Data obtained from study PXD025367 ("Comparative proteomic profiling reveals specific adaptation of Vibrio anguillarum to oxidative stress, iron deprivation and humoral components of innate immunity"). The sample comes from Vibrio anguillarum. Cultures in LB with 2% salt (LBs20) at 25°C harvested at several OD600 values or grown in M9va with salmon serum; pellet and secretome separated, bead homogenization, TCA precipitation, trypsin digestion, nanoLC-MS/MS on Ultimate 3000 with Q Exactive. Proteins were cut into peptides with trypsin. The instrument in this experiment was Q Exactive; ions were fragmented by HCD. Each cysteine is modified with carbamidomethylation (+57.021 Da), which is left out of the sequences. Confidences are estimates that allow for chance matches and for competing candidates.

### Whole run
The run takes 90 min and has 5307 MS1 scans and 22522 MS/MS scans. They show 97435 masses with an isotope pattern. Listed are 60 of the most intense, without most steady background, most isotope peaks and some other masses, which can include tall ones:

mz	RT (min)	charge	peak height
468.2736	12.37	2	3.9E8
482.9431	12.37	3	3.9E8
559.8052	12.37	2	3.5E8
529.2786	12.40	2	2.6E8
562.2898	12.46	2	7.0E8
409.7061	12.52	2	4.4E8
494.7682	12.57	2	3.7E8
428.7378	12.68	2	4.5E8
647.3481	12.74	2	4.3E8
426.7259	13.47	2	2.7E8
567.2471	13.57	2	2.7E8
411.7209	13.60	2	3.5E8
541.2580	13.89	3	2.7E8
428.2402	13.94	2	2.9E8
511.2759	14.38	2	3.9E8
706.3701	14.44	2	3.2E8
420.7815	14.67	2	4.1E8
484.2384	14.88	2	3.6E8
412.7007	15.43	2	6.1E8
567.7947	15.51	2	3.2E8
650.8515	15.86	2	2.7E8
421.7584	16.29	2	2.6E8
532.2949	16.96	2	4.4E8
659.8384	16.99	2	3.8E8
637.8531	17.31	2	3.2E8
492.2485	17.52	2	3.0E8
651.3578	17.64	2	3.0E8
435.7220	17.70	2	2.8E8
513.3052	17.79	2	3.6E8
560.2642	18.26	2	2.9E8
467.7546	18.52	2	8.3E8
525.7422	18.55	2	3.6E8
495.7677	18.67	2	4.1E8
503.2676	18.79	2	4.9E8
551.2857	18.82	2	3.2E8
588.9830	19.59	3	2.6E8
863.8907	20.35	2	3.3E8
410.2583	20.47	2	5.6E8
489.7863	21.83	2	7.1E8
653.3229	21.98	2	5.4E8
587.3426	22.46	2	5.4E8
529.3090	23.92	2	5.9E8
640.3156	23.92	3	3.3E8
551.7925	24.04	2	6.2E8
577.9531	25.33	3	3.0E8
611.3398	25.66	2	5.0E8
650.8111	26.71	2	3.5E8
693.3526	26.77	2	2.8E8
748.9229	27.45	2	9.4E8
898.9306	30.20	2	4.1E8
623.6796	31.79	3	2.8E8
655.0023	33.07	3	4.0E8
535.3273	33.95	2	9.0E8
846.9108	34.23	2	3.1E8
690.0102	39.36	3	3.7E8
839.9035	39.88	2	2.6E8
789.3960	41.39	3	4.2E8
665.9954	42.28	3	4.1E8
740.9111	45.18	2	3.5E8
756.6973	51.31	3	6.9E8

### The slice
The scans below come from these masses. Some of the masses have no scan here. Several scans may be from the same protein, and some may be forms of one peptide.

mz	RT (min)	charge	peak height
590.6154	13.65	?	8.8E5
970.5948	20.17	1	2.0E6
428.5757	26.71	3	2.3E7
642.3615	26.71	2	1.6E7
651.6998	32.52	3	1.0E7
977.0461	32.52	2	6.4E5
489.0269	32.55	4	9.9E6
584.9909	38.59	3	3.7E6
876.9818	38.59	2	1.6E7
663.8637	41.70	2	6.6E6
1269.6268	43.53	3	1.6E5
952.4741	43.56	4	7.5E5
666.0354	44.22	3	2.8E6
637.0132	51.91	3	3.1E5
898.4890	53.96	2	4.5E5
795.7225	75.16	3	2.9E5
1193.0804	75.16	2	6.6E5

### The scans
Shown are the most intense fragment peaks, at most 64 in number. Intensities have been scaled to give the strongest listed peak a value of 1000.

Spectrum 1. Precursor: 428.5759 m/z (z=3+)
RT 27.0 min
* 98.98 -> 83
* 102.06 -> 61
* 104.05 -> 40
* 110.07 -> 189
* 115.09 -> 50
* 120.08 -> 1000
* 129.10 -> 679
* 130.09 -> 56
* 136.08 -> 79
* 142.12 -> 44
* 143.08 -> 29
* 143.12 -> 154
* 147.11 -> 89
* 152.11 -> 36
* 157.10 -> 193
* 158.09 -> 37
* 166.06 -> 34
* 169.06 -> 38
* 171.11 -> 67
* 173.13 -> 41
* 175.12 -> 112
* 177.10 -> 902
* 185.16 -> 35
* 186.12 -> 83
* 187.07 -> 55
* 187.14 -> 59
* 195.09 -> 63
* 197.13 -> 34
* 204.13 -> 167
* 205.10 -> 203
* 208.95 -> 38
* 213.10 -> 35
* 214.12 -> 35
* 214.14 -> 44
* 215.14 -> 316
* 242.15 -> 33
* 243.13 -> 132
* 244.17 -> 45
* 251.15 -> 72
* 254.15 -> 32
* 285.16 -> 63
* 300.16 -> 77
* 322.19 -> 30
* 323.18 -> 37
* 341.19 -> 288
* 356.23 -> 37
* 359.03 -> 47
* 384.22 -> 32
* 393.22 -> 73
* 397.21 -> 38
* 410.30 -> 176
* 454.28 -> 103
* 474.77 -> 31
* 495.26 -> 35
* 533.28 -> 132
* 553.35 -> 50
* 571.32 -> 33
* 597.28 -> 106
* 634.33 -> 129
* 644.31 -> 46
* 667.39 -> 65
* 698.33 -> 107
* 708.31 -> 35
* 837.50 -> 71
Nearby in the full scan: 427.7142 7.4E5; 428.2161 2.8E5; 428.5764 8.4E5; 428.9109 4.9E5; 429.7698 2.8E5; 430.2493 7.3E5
What it could be: {"GFLEGLNVIHGK": "almost certain"}
Source protein: Alanine dehydrogenase (ald, A0ABD4KGP8)
Matched peaks:
120.08: F immonium
177.10: a2
129.10: y1-H2O
215.14: internal-LE-CO
341.19: y3
205.10: b2
110.07: H immonium
204.13: y2
143.12: internal-GL-CO
243.13: internal-LE
454.28: y4
147.11: y1
186.12: y2-H2O
300.16: internal-LEG
251.15: internal-IH
837.50: y8
171.11: internal-GL
667.39: y6
195.09: internal-HG
285.16: internal-GLN
102.06: E immonium
130.09: y1-NH3
187.07: internal-EG
553.35: y5
169.06: internal-EG-H2O
323.18: y3-H2O
214.12: internal-NV
384.22: internal-GLNV
474.77: y9-H2O²⁺

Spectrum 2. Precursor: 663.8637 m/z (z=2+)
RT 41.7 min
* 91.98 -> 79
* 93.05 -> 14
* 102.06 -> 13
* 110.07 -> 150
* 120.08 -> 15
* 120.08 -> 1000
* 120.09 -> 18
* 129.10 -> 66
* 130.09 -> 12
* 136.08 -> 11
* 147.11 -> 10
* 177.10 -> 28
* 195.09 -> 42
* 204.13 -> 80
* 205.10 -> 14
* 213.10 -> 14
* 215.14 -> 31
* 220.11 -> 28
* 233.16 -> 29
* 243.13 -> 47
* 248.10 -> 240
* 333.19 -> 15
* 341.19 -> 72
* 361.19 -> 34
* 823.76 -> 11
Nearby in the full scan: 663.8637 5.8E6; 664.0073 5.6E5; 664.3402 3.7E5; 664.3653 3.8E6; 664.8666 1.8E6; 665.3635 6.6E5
What it could be: {"(carb)-GFLEGLNVIHGK": "less likely"}
Source protein: Alanine dehydrogenase (ald, A0ABD4KGP8), if the peptide is right
Matched peaks:
120.08: F immonium
248.10: b2
110.07: H immonium
204.13: y2
341.19: y3
129.10: y1-H2O
243.13: internal-LE
195.09: internal-HG
361.19: b3
215.14: internal-LE-CO
220.11: a2
333.19: a3
102.06: E immonium
130.09: y1-NH3
147.11: y1

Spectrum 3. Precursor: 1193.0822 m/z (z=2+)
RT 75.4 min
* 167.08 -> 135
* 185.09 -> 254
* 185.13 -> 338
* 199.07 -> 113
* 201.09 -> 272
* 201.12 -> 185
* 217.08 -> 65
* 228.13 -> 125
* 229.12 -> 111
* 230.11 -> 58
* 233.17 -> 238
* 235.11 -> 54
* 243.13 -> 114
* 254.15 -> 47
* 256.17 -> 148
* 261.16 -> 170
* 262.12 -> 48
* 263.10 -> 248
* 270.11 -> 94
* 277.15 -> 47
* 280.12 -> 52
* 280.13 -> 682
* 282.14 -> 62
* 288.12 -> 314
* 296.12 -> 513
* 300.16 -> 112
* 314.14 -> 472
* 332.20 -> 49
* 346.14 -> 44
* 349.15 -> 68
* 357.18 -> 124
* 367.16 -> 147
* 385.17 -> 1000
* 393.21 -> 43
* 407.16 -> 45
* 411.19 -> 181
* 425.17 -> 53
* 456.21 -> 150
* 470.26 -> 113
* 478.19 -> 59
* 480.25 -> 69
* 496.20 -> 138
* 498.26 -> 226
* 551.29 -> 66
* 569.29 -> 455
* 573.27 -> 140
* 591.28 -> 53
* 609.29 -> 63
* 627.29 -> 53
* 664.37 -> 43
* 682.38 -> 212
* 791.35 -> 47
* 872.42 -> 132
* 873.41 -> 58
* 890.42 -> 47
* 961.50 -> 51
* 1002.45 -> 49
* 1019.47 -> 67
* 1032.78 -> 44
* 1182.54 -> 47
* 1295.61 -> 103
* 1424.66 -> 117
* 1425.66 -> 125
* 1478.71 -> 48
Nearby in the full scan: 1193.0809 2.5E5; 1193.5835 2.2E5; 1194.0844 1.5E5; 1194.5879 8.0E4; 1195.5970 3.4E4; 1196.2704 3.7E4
What it could be: {"EVAESFNLEYLEPSEAIALFN": "highly likely"}
Source protein: Alanine dehydrogenase (ald, A0ABD4KGP8)
Matched peaks:
385.17: internal-PSEA
280.13: y2
296.12: internal-EPS-H2O
314.14: internal-EPS
569.29: internal-PSEAIA
288.12: internal-AES
263.10: y2-NH3
498.26: internal-PSEAI
201.12: a2
411.19: b4-H2O
256.17: internal-AIA
872.42: b8-H2O
1425.66: b12 13C
357.18: internal-NLE
1424.66: b12
300.16: b3
229.12: b2
1295.61: b11
270.11: internal-AES-H2O
349.15: internal-SFN
1019.47: b9
282.14: b3-H2O
478.19: internal-ESFN
873.41: b8-NH3
961.50: y9
332.20: internal-ALF
1002.45: b9-NH3
262.12: y2-H2O
1478.71: y13-NH3
890.42: b8
1182.54: b10
393.21: y3

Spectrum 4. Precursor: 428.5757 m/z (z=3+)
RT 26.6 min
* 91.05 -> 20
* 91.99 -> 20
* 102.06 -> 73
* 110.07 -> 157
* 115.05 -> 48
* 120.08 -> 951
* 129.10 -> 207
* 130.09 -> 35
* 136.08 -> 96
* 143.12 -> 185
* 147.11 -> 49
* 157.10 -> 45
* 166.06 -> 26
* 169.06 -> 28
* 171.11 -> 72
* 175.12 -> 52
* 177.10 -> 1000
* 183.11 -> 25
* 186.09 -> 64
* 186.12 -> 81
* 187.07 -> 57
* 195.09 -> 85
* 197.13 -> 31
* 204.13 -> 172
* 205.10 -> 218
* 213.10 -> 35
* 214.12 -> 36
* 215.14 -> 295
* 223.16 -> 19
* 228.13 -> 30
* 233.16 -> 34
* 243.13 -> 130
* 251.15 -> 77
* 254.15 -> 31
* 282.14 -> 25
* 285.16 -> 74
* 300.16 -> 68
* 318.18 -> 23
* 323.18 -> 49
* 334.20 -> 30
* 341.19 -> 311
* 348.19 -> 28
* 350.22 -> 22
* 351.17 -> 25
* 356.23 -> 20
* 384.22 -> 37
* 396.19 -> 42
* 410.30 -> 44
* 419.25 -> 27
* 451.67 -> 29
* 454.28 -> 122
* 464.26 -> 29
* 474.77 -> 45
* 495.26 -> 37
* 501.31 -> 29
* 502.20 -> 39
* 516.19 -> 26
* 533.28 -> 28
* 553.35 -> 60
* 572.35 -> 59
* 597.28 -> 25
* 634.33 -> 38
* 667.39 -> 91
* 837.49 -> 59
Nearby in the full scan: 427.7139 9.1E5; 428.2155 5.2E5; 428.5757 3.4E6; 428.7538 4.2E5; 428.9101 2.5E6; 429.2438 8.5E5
The same precursor as scan 1 and at about the same time. The peaks in common include that scan's b2, y1, y2, y3, y4, y5, y6 and y8.
What it could be: {"GFLEGLNVIHGK": "almost certain"}
Source protein: Alanine dehydrogenase (ald, A0ABD4KGP8)
Matched peaks:
177.10: a2
120.08: F immonium
341.19: y3
215.14: internal-LE-CO
205.10: b2
129.10: y1-H2O
143.12: internal-GL-CO
204.13: y2
110.07: H immonium
243.13: internal-LE
454.28: y4
667.39: y6
195.09: internal-HG
186.12: y2-H2O
251.15: internal-IH
285.16: internal-GLN
102.06: E immonium
171.11: internal-GL
300.16: internal-LEG
553.35: y5
837.49: y8
187.07: internal-EG
147.11: y1
323.18: y3-H2O
474.77: y9-H2O²⁺
384.22: internal-GLNV
214.12: internal-NV
130.09: y1-NH3
334.20: y6²⁺
228.13: internal-LN
464.26: internal-NVIH
169.06: internal-EG-H2O
419.25: y8²⁺
282.14: internal-LEG-H2O
318.18: b3
350.22: internal-VIH
223.16: internal-IH-CO

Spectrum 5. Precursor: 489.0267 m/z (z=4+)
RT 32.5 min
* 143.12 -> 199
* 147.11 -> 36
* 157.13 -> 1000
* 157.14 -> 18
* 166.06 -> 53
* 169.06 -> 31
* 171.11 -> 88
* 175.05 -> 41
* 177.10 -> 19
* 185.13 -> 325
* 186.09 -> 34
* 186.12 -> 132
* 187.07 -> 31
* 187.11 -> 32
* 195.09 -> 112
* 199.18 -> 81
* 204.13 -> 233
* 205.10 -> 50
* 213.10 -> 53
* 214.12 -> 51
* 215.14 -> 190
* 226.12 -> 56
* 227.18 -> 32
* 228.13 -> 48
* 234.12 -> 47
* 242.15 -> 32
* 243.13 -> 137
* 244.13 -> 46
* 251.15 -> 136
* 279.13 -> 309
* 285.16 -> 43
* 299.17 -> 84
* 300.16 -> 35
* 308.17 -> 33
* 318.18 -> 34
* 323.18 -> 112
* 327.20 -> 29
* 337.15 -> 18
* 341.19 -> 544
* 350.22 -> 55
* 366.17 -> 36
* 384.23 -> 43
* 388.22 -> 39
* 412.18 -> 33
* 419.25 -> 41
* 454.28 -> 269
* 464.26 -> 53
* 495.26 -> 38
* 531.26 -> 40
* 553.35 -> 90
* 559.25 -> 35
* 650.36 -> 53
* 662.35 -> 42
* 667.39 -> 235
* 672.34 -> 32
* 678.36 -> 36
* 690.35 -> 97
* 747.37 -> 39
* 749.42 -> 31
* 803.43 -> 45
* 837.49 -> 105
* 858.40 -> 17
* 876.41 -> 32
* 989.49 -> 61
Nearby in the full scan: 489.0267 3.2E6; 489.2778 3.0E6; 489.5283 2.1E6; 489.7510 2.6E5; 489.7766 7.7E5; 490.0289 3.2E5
Relative to scan 1, the neutral mass is about 669.37 Da heavier. The peaks in common include that scan's y1, y2, y3, y4, y5, y6 and y8.
What it could be: {"ALLEDKGFLEGLNVIHGK": "highly likely"}
Source protein: Alanine dehydrogenase (ald, A0ABD4KGP8)
Matched peaks:
157.13: a2
341.19: y3
185.13: b2
454.28: y4
667.39: y6
204.13: y2
143.12: internal-GL-CO
215.14: internal-LE-CO
243.13: internal-LE
251.15: internal-IH
186.12: y2-H2O
195.09: internal-HG
323.18: y3-H2O
837.49: y8
553.35: y5
171.11: internal-GL
199.18: internal-LL-CO
350.22: internal-VIH
464.26: internal-NVIH
650.36: y6-NH3
214.12: internal-NV
205.10: internal-GF
228.13: internal-LN
244.13: internal-DK
285.16: internal-GLN
384.23: internal-GLNV
419.25: y8²⁺
147.11: y1
300.16: internal-LEG
318.18: internal-GFL
308.17: internal-IHG
187.11: y2-NH3
227.18: internal-LL
187.07: internal-EG
169.06: internal-EG-H2O
327.20: internal-LNV
177.10: internal-GF-CO

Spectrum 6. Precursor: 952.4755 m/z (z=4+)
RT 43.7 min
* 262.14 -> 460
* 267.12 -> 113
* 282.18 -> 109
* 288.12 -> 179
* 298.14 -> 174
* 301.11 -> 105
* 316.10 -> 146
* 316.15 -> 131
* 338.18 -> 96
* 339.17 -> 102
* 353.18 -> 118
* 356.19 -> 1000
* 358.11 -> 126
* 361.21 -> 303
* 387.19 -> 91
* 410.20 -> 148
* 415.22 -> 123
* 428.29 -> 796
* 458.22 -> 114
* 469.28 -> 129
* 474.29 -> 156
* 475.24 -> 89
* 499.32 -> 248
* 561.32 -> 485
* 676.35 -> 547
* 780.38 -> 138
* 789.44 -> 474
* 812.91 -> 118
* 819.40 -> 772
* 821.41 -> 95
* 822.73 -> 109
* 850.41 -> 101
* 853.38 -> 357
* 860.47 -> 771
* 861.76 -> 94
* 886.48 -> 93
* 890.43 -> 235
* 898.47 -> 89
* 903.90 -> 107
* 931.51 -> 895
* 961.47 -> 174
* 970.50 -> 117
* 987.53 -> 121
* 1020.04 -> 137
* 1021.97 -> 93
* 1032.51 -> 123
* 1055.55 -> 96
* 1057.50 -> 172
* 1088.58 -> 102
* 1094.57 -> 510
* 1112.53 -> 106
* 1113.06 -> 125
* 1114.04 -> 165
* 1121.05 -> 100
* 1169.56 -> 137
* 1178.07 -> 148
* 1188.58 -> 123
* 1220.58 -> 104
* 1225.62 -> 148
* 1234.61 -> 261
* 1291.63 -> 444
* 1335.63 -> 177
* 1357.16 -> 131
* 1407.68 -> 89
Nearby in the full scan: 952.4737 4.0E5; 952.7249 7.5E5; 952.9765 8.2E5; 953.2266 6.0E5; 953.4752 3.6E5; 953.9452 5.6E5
What it could be: {"VQQIAEATLHINQGDIHAVADNENMYAAIDSLVDK": "almost certain"}
Source protein: Ribosome hibernation promoting factor (hpf, A0A191W6C4)
Matched peaks:
356.19: b3
931.51: y9
860.47: y8
676.35: y6
1094.57: y10
561.32: y5
789.44: y7
262.14: y2
1291.63: b24²⁺
361.21: y3
1234.61: b23²⁺
298.14: internal-IDS-H2O
474.29: y4
1225.62: y11
1020.04: b19²⁺
1357.16: b25²⁺
316.15: internal-IDS
469.28: b4
415.22: internal-EATL
970.50: b18²⁺
301.11: internal-QGD
339.17: b3-NH3
338.18: b3-H2O
387.19: internal-AIDS

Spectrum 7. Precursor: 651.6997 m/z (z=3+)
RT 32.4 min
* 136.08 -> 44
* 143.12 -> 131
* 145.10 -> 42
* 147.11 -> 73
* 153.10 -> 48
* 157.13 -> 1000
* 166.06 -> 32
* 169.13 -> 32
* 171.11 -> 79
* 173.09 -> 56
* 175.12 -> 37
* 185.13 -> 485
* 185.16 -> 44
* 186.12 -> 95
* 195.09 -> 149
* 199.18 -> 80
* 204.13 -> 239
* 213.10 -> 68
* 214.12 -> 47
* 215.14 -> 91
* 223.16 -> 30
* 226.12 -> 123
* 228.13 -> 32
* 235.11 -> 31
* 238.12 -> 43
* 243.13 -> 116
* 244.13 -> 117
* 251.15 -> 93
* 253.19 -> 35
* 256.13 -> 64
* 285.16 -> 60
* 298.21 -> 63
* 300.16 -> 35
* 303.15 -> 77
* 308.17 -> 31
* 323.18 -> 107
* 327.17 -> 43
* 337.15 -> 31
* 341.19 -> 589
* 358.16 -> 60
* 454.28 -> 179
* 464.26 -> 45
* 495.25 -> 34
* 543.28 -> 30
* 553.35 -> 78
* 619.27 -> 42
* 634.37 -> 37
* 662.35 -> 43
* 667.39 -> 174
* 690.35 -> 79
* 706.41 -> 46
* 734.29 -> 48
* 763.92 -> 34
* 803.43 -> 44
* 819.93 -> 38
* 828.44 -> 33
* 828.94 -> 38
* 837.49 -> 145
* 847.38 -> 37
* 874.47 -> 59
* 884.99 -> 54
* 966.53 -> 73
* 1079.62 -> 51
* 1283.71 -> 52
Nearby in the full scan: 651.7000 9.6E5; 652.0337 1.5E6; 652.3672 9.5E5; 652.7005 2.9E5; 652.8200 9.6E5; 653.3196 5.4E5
Same neutral mass as scan 5, in a different charge state and at about the same time. Recurring here: scan 5's b2, y1, y2, y3, y4, y5, y6 and y8.
What it could be: {"ALLEDKGFLEGLNVIHGK": "almost certain"}
Source protein: Alanine dehydrogenase (ald, A0ABD4KGP8)
Matched peaks:
157.13: a2
341.19: y3
185.13: b2
204.13: y2
454.28: y4
667.39: y6
195.09: internal-HG
837.49: y8
143.12: internal-GL-CO
244.13: internal-DK
243.13: internal-LE
323.18: y3-H2O
186.12: y2-H2O
251.15: internal-IH
215.14: internal-LE-CO
171.11: internal-GL
553.35: y5
966.53: y9
147.11: y1
298.21: b3
358.16: internal-LED
285.16: internal-GLN
874.47: b8
884.99: y16²⁺
1283.71: y12
1079.62: y10
214.12: internal-NV
706.41: y13²⁺
464.26: internal-NVIH
828.94: y15²⁺ 13C
819.93: y15-NH3²⁺
300.16: internal-LEG
763.92: y14²⁺
828.44: y15²⁺
228.13: internal-LN
308.17: internal-IHG
223.16: internal-IH-CO

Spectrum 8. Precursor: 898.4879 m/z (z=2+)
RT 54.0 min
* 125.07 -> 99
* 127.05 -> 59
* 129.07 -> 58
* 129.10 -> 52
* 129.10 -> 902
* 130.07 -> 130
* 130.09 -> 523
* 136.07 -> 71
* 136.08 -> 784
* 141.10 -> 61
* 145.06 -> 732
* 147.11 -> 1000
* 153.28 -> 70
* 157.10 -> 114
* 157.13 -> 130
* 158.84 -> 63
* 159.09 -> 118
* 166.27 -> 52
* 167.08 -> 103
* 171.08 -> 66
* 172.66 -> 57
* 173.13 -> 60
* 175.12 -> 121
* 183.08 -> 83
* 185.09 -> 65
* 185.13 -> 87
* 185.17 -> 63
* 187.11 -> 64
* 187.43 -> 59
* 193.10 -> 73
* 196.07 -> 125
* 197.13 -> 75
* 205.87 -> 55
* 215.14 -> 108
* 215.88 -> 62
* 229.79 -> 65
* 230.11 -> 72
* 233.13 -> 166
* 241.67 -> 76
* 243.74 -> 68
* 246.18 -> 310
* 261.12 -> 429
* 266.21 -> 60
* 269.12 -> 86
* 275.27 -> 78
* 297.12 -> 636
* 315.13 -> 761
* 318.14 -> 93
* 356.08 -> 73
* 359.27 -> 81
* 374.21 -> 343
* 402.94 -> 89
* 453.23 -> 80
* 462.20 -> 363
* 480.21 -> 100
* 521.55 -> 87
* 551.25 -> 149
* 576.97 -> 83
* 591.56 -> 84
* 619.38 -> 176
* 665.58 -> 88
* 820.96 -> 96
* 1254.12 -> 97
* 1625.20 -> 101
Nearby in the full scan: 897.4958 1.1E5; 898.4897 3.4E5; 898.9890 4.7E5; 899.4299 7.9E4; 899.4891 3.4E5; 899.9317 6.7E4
What it could be: {"(carb)-TSTFALNNATLPYIVK": "about even"}
Source protein: Alanine dehydrogenase (ald, A0ABD4KGP8), if the peptide is right
Matched peaks:
147.11: y1
129.10: y1-H2O
136.08: Y immonium
315.13: b3-H2O
145.06: b1
130.09: y1-NH3
261.12: internal-PY
462.20: b4-H2O
374.21: internal-LPY
246.18: y2
619.38: y5
233.13: internal-PY-CO
551.25: b5
157.13: internal-AL-CO
215.14: internal-TL
480.21: b4
185.13: internal-AL
359.27: y3
197.13: internal-TL-H2O

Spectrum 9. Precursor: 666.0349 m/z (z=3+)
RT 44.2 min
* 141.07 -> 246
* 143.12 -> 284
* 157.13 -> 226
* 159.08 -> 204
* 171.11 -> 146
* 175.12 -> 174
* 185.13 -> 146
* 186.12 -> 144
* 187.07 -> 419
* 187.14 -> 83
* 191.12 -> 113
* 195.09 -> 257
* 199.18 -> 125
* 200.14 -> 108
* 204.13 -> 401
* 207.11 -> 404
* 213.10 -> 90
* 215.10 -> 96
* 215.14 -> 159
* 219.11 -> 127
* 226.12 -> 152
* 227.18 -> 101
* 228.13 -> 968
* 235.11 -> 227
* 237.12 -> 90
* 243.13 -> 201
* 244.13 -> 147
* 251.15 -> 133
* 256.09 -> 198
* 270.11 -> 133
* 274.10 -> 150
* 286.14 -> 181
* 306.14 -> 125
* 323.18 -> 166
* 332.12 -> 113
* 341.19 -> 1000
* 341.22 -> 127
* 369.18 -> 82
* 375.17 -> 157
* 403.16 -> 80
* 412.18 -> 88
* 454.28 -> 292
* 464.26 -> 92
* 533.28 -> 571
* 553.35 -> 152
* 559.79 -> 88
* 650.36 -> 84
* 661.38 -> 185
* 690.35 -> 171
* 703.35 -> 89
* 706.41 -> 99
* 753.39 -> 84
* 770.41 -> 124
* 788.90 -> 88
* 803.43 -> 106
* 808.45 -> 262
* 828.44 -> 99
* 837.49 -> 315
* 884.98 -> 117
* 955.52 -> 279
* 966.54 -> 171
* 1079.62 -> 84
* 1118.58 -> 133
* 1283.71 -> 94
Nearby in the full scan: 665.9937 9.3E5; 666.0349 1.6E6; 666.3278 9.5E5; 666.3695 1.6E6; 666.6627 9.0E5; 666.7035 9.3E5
Relative to scan 5, this peptide measures about 43.01 Da heavier. The peaks in common include that scan's y2, y3, y4, y5 and y8. Moved by the same mass: that scan's b2 to 228.13.
What it could be: {"(carb)-ALLEDKGFLEGLNVIHGK": "highly likely"}
Source protein: Alanine dehydrogenase (ald, A0ABD4KGP8)
Matched peaks:
341.19: y3
228.13: b2
204.13: y2
837.49: y8
454.28: y4
966.54: y9
323.18: y3-H2O
553.35: y5
186.12: y2-H2O
341.22: b3
770.41: b7
884.98: y16²⁺
200.14: a2
706.41: y13²⁺
1283.71: y12
464.26: internal-NVIH
650.36: y6-NH3
1079.62: y10

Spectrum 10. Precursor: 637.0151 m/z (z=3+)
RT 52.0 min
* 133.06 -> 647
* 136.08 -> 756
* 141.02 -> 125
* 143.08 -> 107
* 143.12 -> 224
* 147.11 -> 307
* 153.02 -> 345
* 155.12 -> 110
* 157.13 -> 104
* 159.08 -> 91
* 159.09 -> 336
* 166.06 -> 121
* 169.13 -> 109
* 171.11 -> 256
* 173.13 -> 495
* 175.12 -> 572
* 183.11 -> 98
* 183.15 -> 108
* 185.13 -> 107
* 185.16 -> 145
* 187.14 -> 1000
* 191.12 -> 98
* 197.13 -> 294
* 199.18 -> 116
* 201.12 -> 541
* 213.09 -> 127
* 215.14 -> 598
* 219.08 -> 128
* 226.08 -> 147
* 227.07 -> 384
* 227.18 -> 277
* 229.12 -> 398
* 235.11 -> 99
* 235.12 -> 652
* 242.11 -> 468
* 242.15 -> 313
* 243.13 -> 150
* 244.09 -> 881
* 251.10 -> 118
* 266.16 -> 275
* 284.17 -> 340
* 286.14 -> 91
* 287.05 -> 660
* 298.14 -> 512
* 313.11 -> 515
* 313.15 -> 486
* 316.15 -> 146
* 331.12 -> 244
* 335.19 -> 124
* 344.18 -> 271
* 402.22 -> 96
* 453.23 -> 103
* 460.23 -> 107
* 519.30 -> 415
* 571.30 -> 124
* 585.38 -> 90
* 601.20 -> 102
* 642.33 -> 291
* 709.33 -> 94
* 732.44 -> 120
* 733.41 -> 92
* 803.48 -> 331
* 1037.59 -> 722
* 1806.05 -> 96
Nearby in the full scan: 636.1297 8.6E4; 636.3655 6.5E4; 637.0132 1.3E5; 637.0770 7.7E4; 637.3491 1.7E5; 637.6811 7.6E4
What it could be: {"DQSILDSIPHAFPSLLR": "almost certain"}
Source protein: Nucleoside triphosphate pyrophosphohydrolase (mazG, A0ABD4QSX4)
Matched peaks:
244.09: b2
1037.59: y9
175.12: y1
313.11: b3-H2O
298.14: internal-LDS-H2O
519.30: y9²⁺
227.07: b2-NH3
803.48: y7
331.12: b3
226.08: b2-H2O
316.15: internal-LDS
732.44: y6
453.23: internal-PHAF
733.41: y13²⁺
585.38: y5

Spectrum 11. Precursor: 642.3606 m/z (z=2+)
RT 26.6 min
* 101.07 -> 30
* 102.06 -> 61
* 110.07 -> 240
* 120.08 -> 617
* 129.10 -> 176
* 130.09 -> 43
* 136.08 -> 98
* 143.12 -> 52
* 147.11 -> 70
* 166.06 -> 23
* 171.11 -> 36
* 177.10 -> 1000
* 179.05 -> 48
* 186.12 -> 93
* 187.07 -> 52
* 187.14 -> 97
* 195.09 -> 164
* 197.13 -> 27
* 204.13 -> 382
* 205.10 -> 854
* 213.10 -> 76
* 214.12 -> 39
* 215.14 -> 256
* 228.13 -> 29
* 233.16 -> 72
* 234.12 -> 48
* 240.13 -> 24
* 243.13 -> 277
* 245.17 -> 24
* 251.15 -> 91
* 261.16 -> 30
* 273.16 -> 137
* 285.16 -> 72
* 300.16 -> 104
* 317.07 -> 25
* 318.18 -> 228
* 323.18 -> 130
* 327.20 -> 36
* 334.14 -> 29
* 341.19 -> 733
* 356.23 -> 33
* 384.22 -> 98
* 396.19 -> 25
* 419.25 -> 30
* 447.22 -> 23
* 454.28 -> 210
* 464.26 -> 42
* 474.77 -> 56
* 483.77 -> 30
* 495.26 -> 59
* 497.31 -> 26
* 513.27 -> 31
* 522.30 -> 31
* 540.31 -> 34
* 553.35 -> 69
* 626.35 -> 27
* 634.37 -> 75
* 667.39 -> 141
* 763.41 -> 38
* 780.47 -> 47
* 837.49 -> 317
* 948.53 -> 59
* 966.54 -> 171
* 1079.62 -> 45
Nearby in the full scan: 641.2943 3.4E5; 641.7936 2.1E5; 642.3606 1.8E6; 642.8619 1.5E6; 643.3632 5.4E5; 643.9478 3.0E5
Same neutral mass as scan 1, at another charge and at about the same time. Shared peaks include that scan's b2, y1, y2, y3, y4, y5, y6 and y8.
What it could be: {"GFLEGLNVIHGK": "almost certain"}
Source protein: Alanine dehydrogenase (ald, A0ABD4KGP8)
Matched peaks:
177.10: a2
205.10: b2
341.19: y3
120.08: F immonium
204.13: y2
837.49: y8
243.13: internal-LE
215.14: internal-LE-CO
110.07: H immonium
318.18: b3
454.28: y4
129.10: y1-H2O
966.54: y9
195.09: internal-HG
667.39: y6
323.18: y3-H2O
300.16: internal-LEG
384.22: internal-GLNV
186.12: y2-H2O
251.15: internal-IH
285.16: internal-GLN
233.16: internal-FL-CO
147.11: y1
553.35: y5
102.06: E immonium
948.53: y9-H2O
474.77: y9-H2O²⁺
187.07: internal-EG
143.12: internal-GL-CO
780.47: y7
1079.62: y10
130.09: y1-NH3
464.26: internal-NVIH
214.12: internal-NV
171.11: internal-GL
327.20: internal-LNV
540.31: y10²⁺
483.77: y9²⁺
261.16: internal-FL
419.25: y8²⁺
228.13: internal-LN
447.22: b4

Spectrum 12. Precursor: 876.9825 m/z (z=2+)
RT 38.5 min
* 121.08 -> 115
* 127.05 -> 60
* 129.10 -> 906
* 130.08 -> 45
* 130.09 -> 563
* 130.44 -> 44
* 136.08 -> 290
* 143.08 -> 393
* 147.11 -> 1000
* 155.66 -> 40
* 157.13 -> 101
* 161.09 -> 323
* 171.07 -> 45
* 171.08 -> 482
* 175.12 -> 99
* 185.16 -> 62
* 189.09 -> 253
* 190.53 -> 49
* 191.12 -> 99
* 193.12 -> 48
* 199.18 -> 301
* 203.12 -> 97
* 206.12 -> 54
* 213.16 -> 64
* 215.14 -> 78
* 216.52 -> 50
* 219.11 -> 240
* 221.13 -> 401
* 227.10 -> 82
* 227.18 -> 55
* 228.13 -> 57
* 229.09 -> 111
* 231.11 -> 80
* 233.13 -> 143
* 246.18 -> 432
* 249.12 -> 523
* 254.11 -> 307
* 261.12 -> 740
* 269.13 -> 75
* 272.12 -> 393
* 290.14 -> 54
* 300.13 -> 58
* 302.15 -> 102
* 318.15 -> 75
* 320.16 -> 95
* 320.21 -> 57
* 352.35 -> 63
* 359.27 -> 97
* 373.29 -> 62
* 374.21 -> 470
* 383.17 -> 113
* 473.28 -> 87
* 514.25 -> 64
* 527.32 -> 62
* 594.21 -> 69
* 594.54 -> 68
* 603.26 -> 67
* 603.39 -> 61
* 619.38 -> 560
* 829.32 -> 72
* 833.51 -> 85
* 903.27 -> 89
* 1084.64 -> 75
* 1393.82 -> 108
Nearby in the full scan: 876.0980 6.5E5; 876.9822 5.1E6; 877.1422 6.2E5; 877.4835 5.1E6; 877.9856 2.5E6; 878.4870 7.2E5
What it could be: {"TSTFALNNATLPYIVK": "highly likely"}
Source protein: Alanine dehydrogenase (ald, A0ABD4KGP8)
Matched peaks:
147.11: y1
129.10: y1-H2O
130.09: y1-NH3
619.38: y5
171.08: b2-H2O
374.21: internal-LPY
246.18: y2
272.12: b3-H2O
161.09: a2
136.08: Y immonium
189.09: b2
302.15: internal-TFA-H2O
359.27: y3
320.16: internal-TFA
473.28: internal-PYIV
833.51: y7
300.13: internal-NNA
290.14: b3

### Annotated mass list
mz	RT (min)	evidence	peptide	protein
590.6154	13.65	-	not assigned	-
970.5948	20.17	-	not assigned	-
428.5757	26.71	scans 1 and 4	GFLEGLNVIHGK	ald
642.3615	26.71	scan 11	GFLEGLNVIHGK	ald
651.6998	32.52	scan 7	ALLEDKGFLEGLNVIHGK	ald
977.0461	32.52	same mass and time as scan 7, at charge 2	ALLEDKGFLEGLNVIHGK	ald
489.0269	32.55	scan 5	ALLEDKGFLEGLNVIHGK	ald
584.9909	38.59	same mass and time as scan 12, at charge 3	TSTFALNNATLPYIVK	ald
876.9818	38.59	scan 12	TSTFALNNATLPYIVK	ald
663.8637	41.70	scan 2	(carb)-GFLEGLNVIHGK (only a guess)	ald, if the peptide is right
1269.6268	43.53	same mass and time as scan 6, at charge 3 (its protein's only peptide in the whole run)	VQQIAEATLHINQGDIHAVADNENMYAAIDSLVDK	hpf (rests on one peptide)
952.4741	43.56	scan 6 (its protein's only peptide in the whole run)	VQQIAEATLHINQGDIHAVADNENMYAAIDSLVDK	hpf (rests on one peptide)
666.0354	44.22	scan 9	(carb)-ALLEDKGFLEGLNVIHGK	ald
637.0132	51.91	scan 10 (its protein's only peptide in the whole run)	DQSILDSIPHAFPSLLR	mazG (rests on one peptide)
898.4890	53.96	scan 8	(carb)-TSTFALNNATLPYIVK (only a guess)	ald, if the peptide is right
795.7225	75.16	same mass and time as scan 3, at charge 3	EVAESFNLEYLEPSEAIALFN	ald
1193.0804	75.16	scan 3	EVAESFNLEYLEPSEAIALFN	ald

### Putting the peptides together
- Scans 1, 3, 4, 5, 7, 9, 11 and 12: 4 peptides of Alanine dehydrogenase (ald, A0ABD4KGP8). These scans cover residues 308-323, 332-349 and 354-374 of its 374 residues. Scans 2 and 8 may belong here too.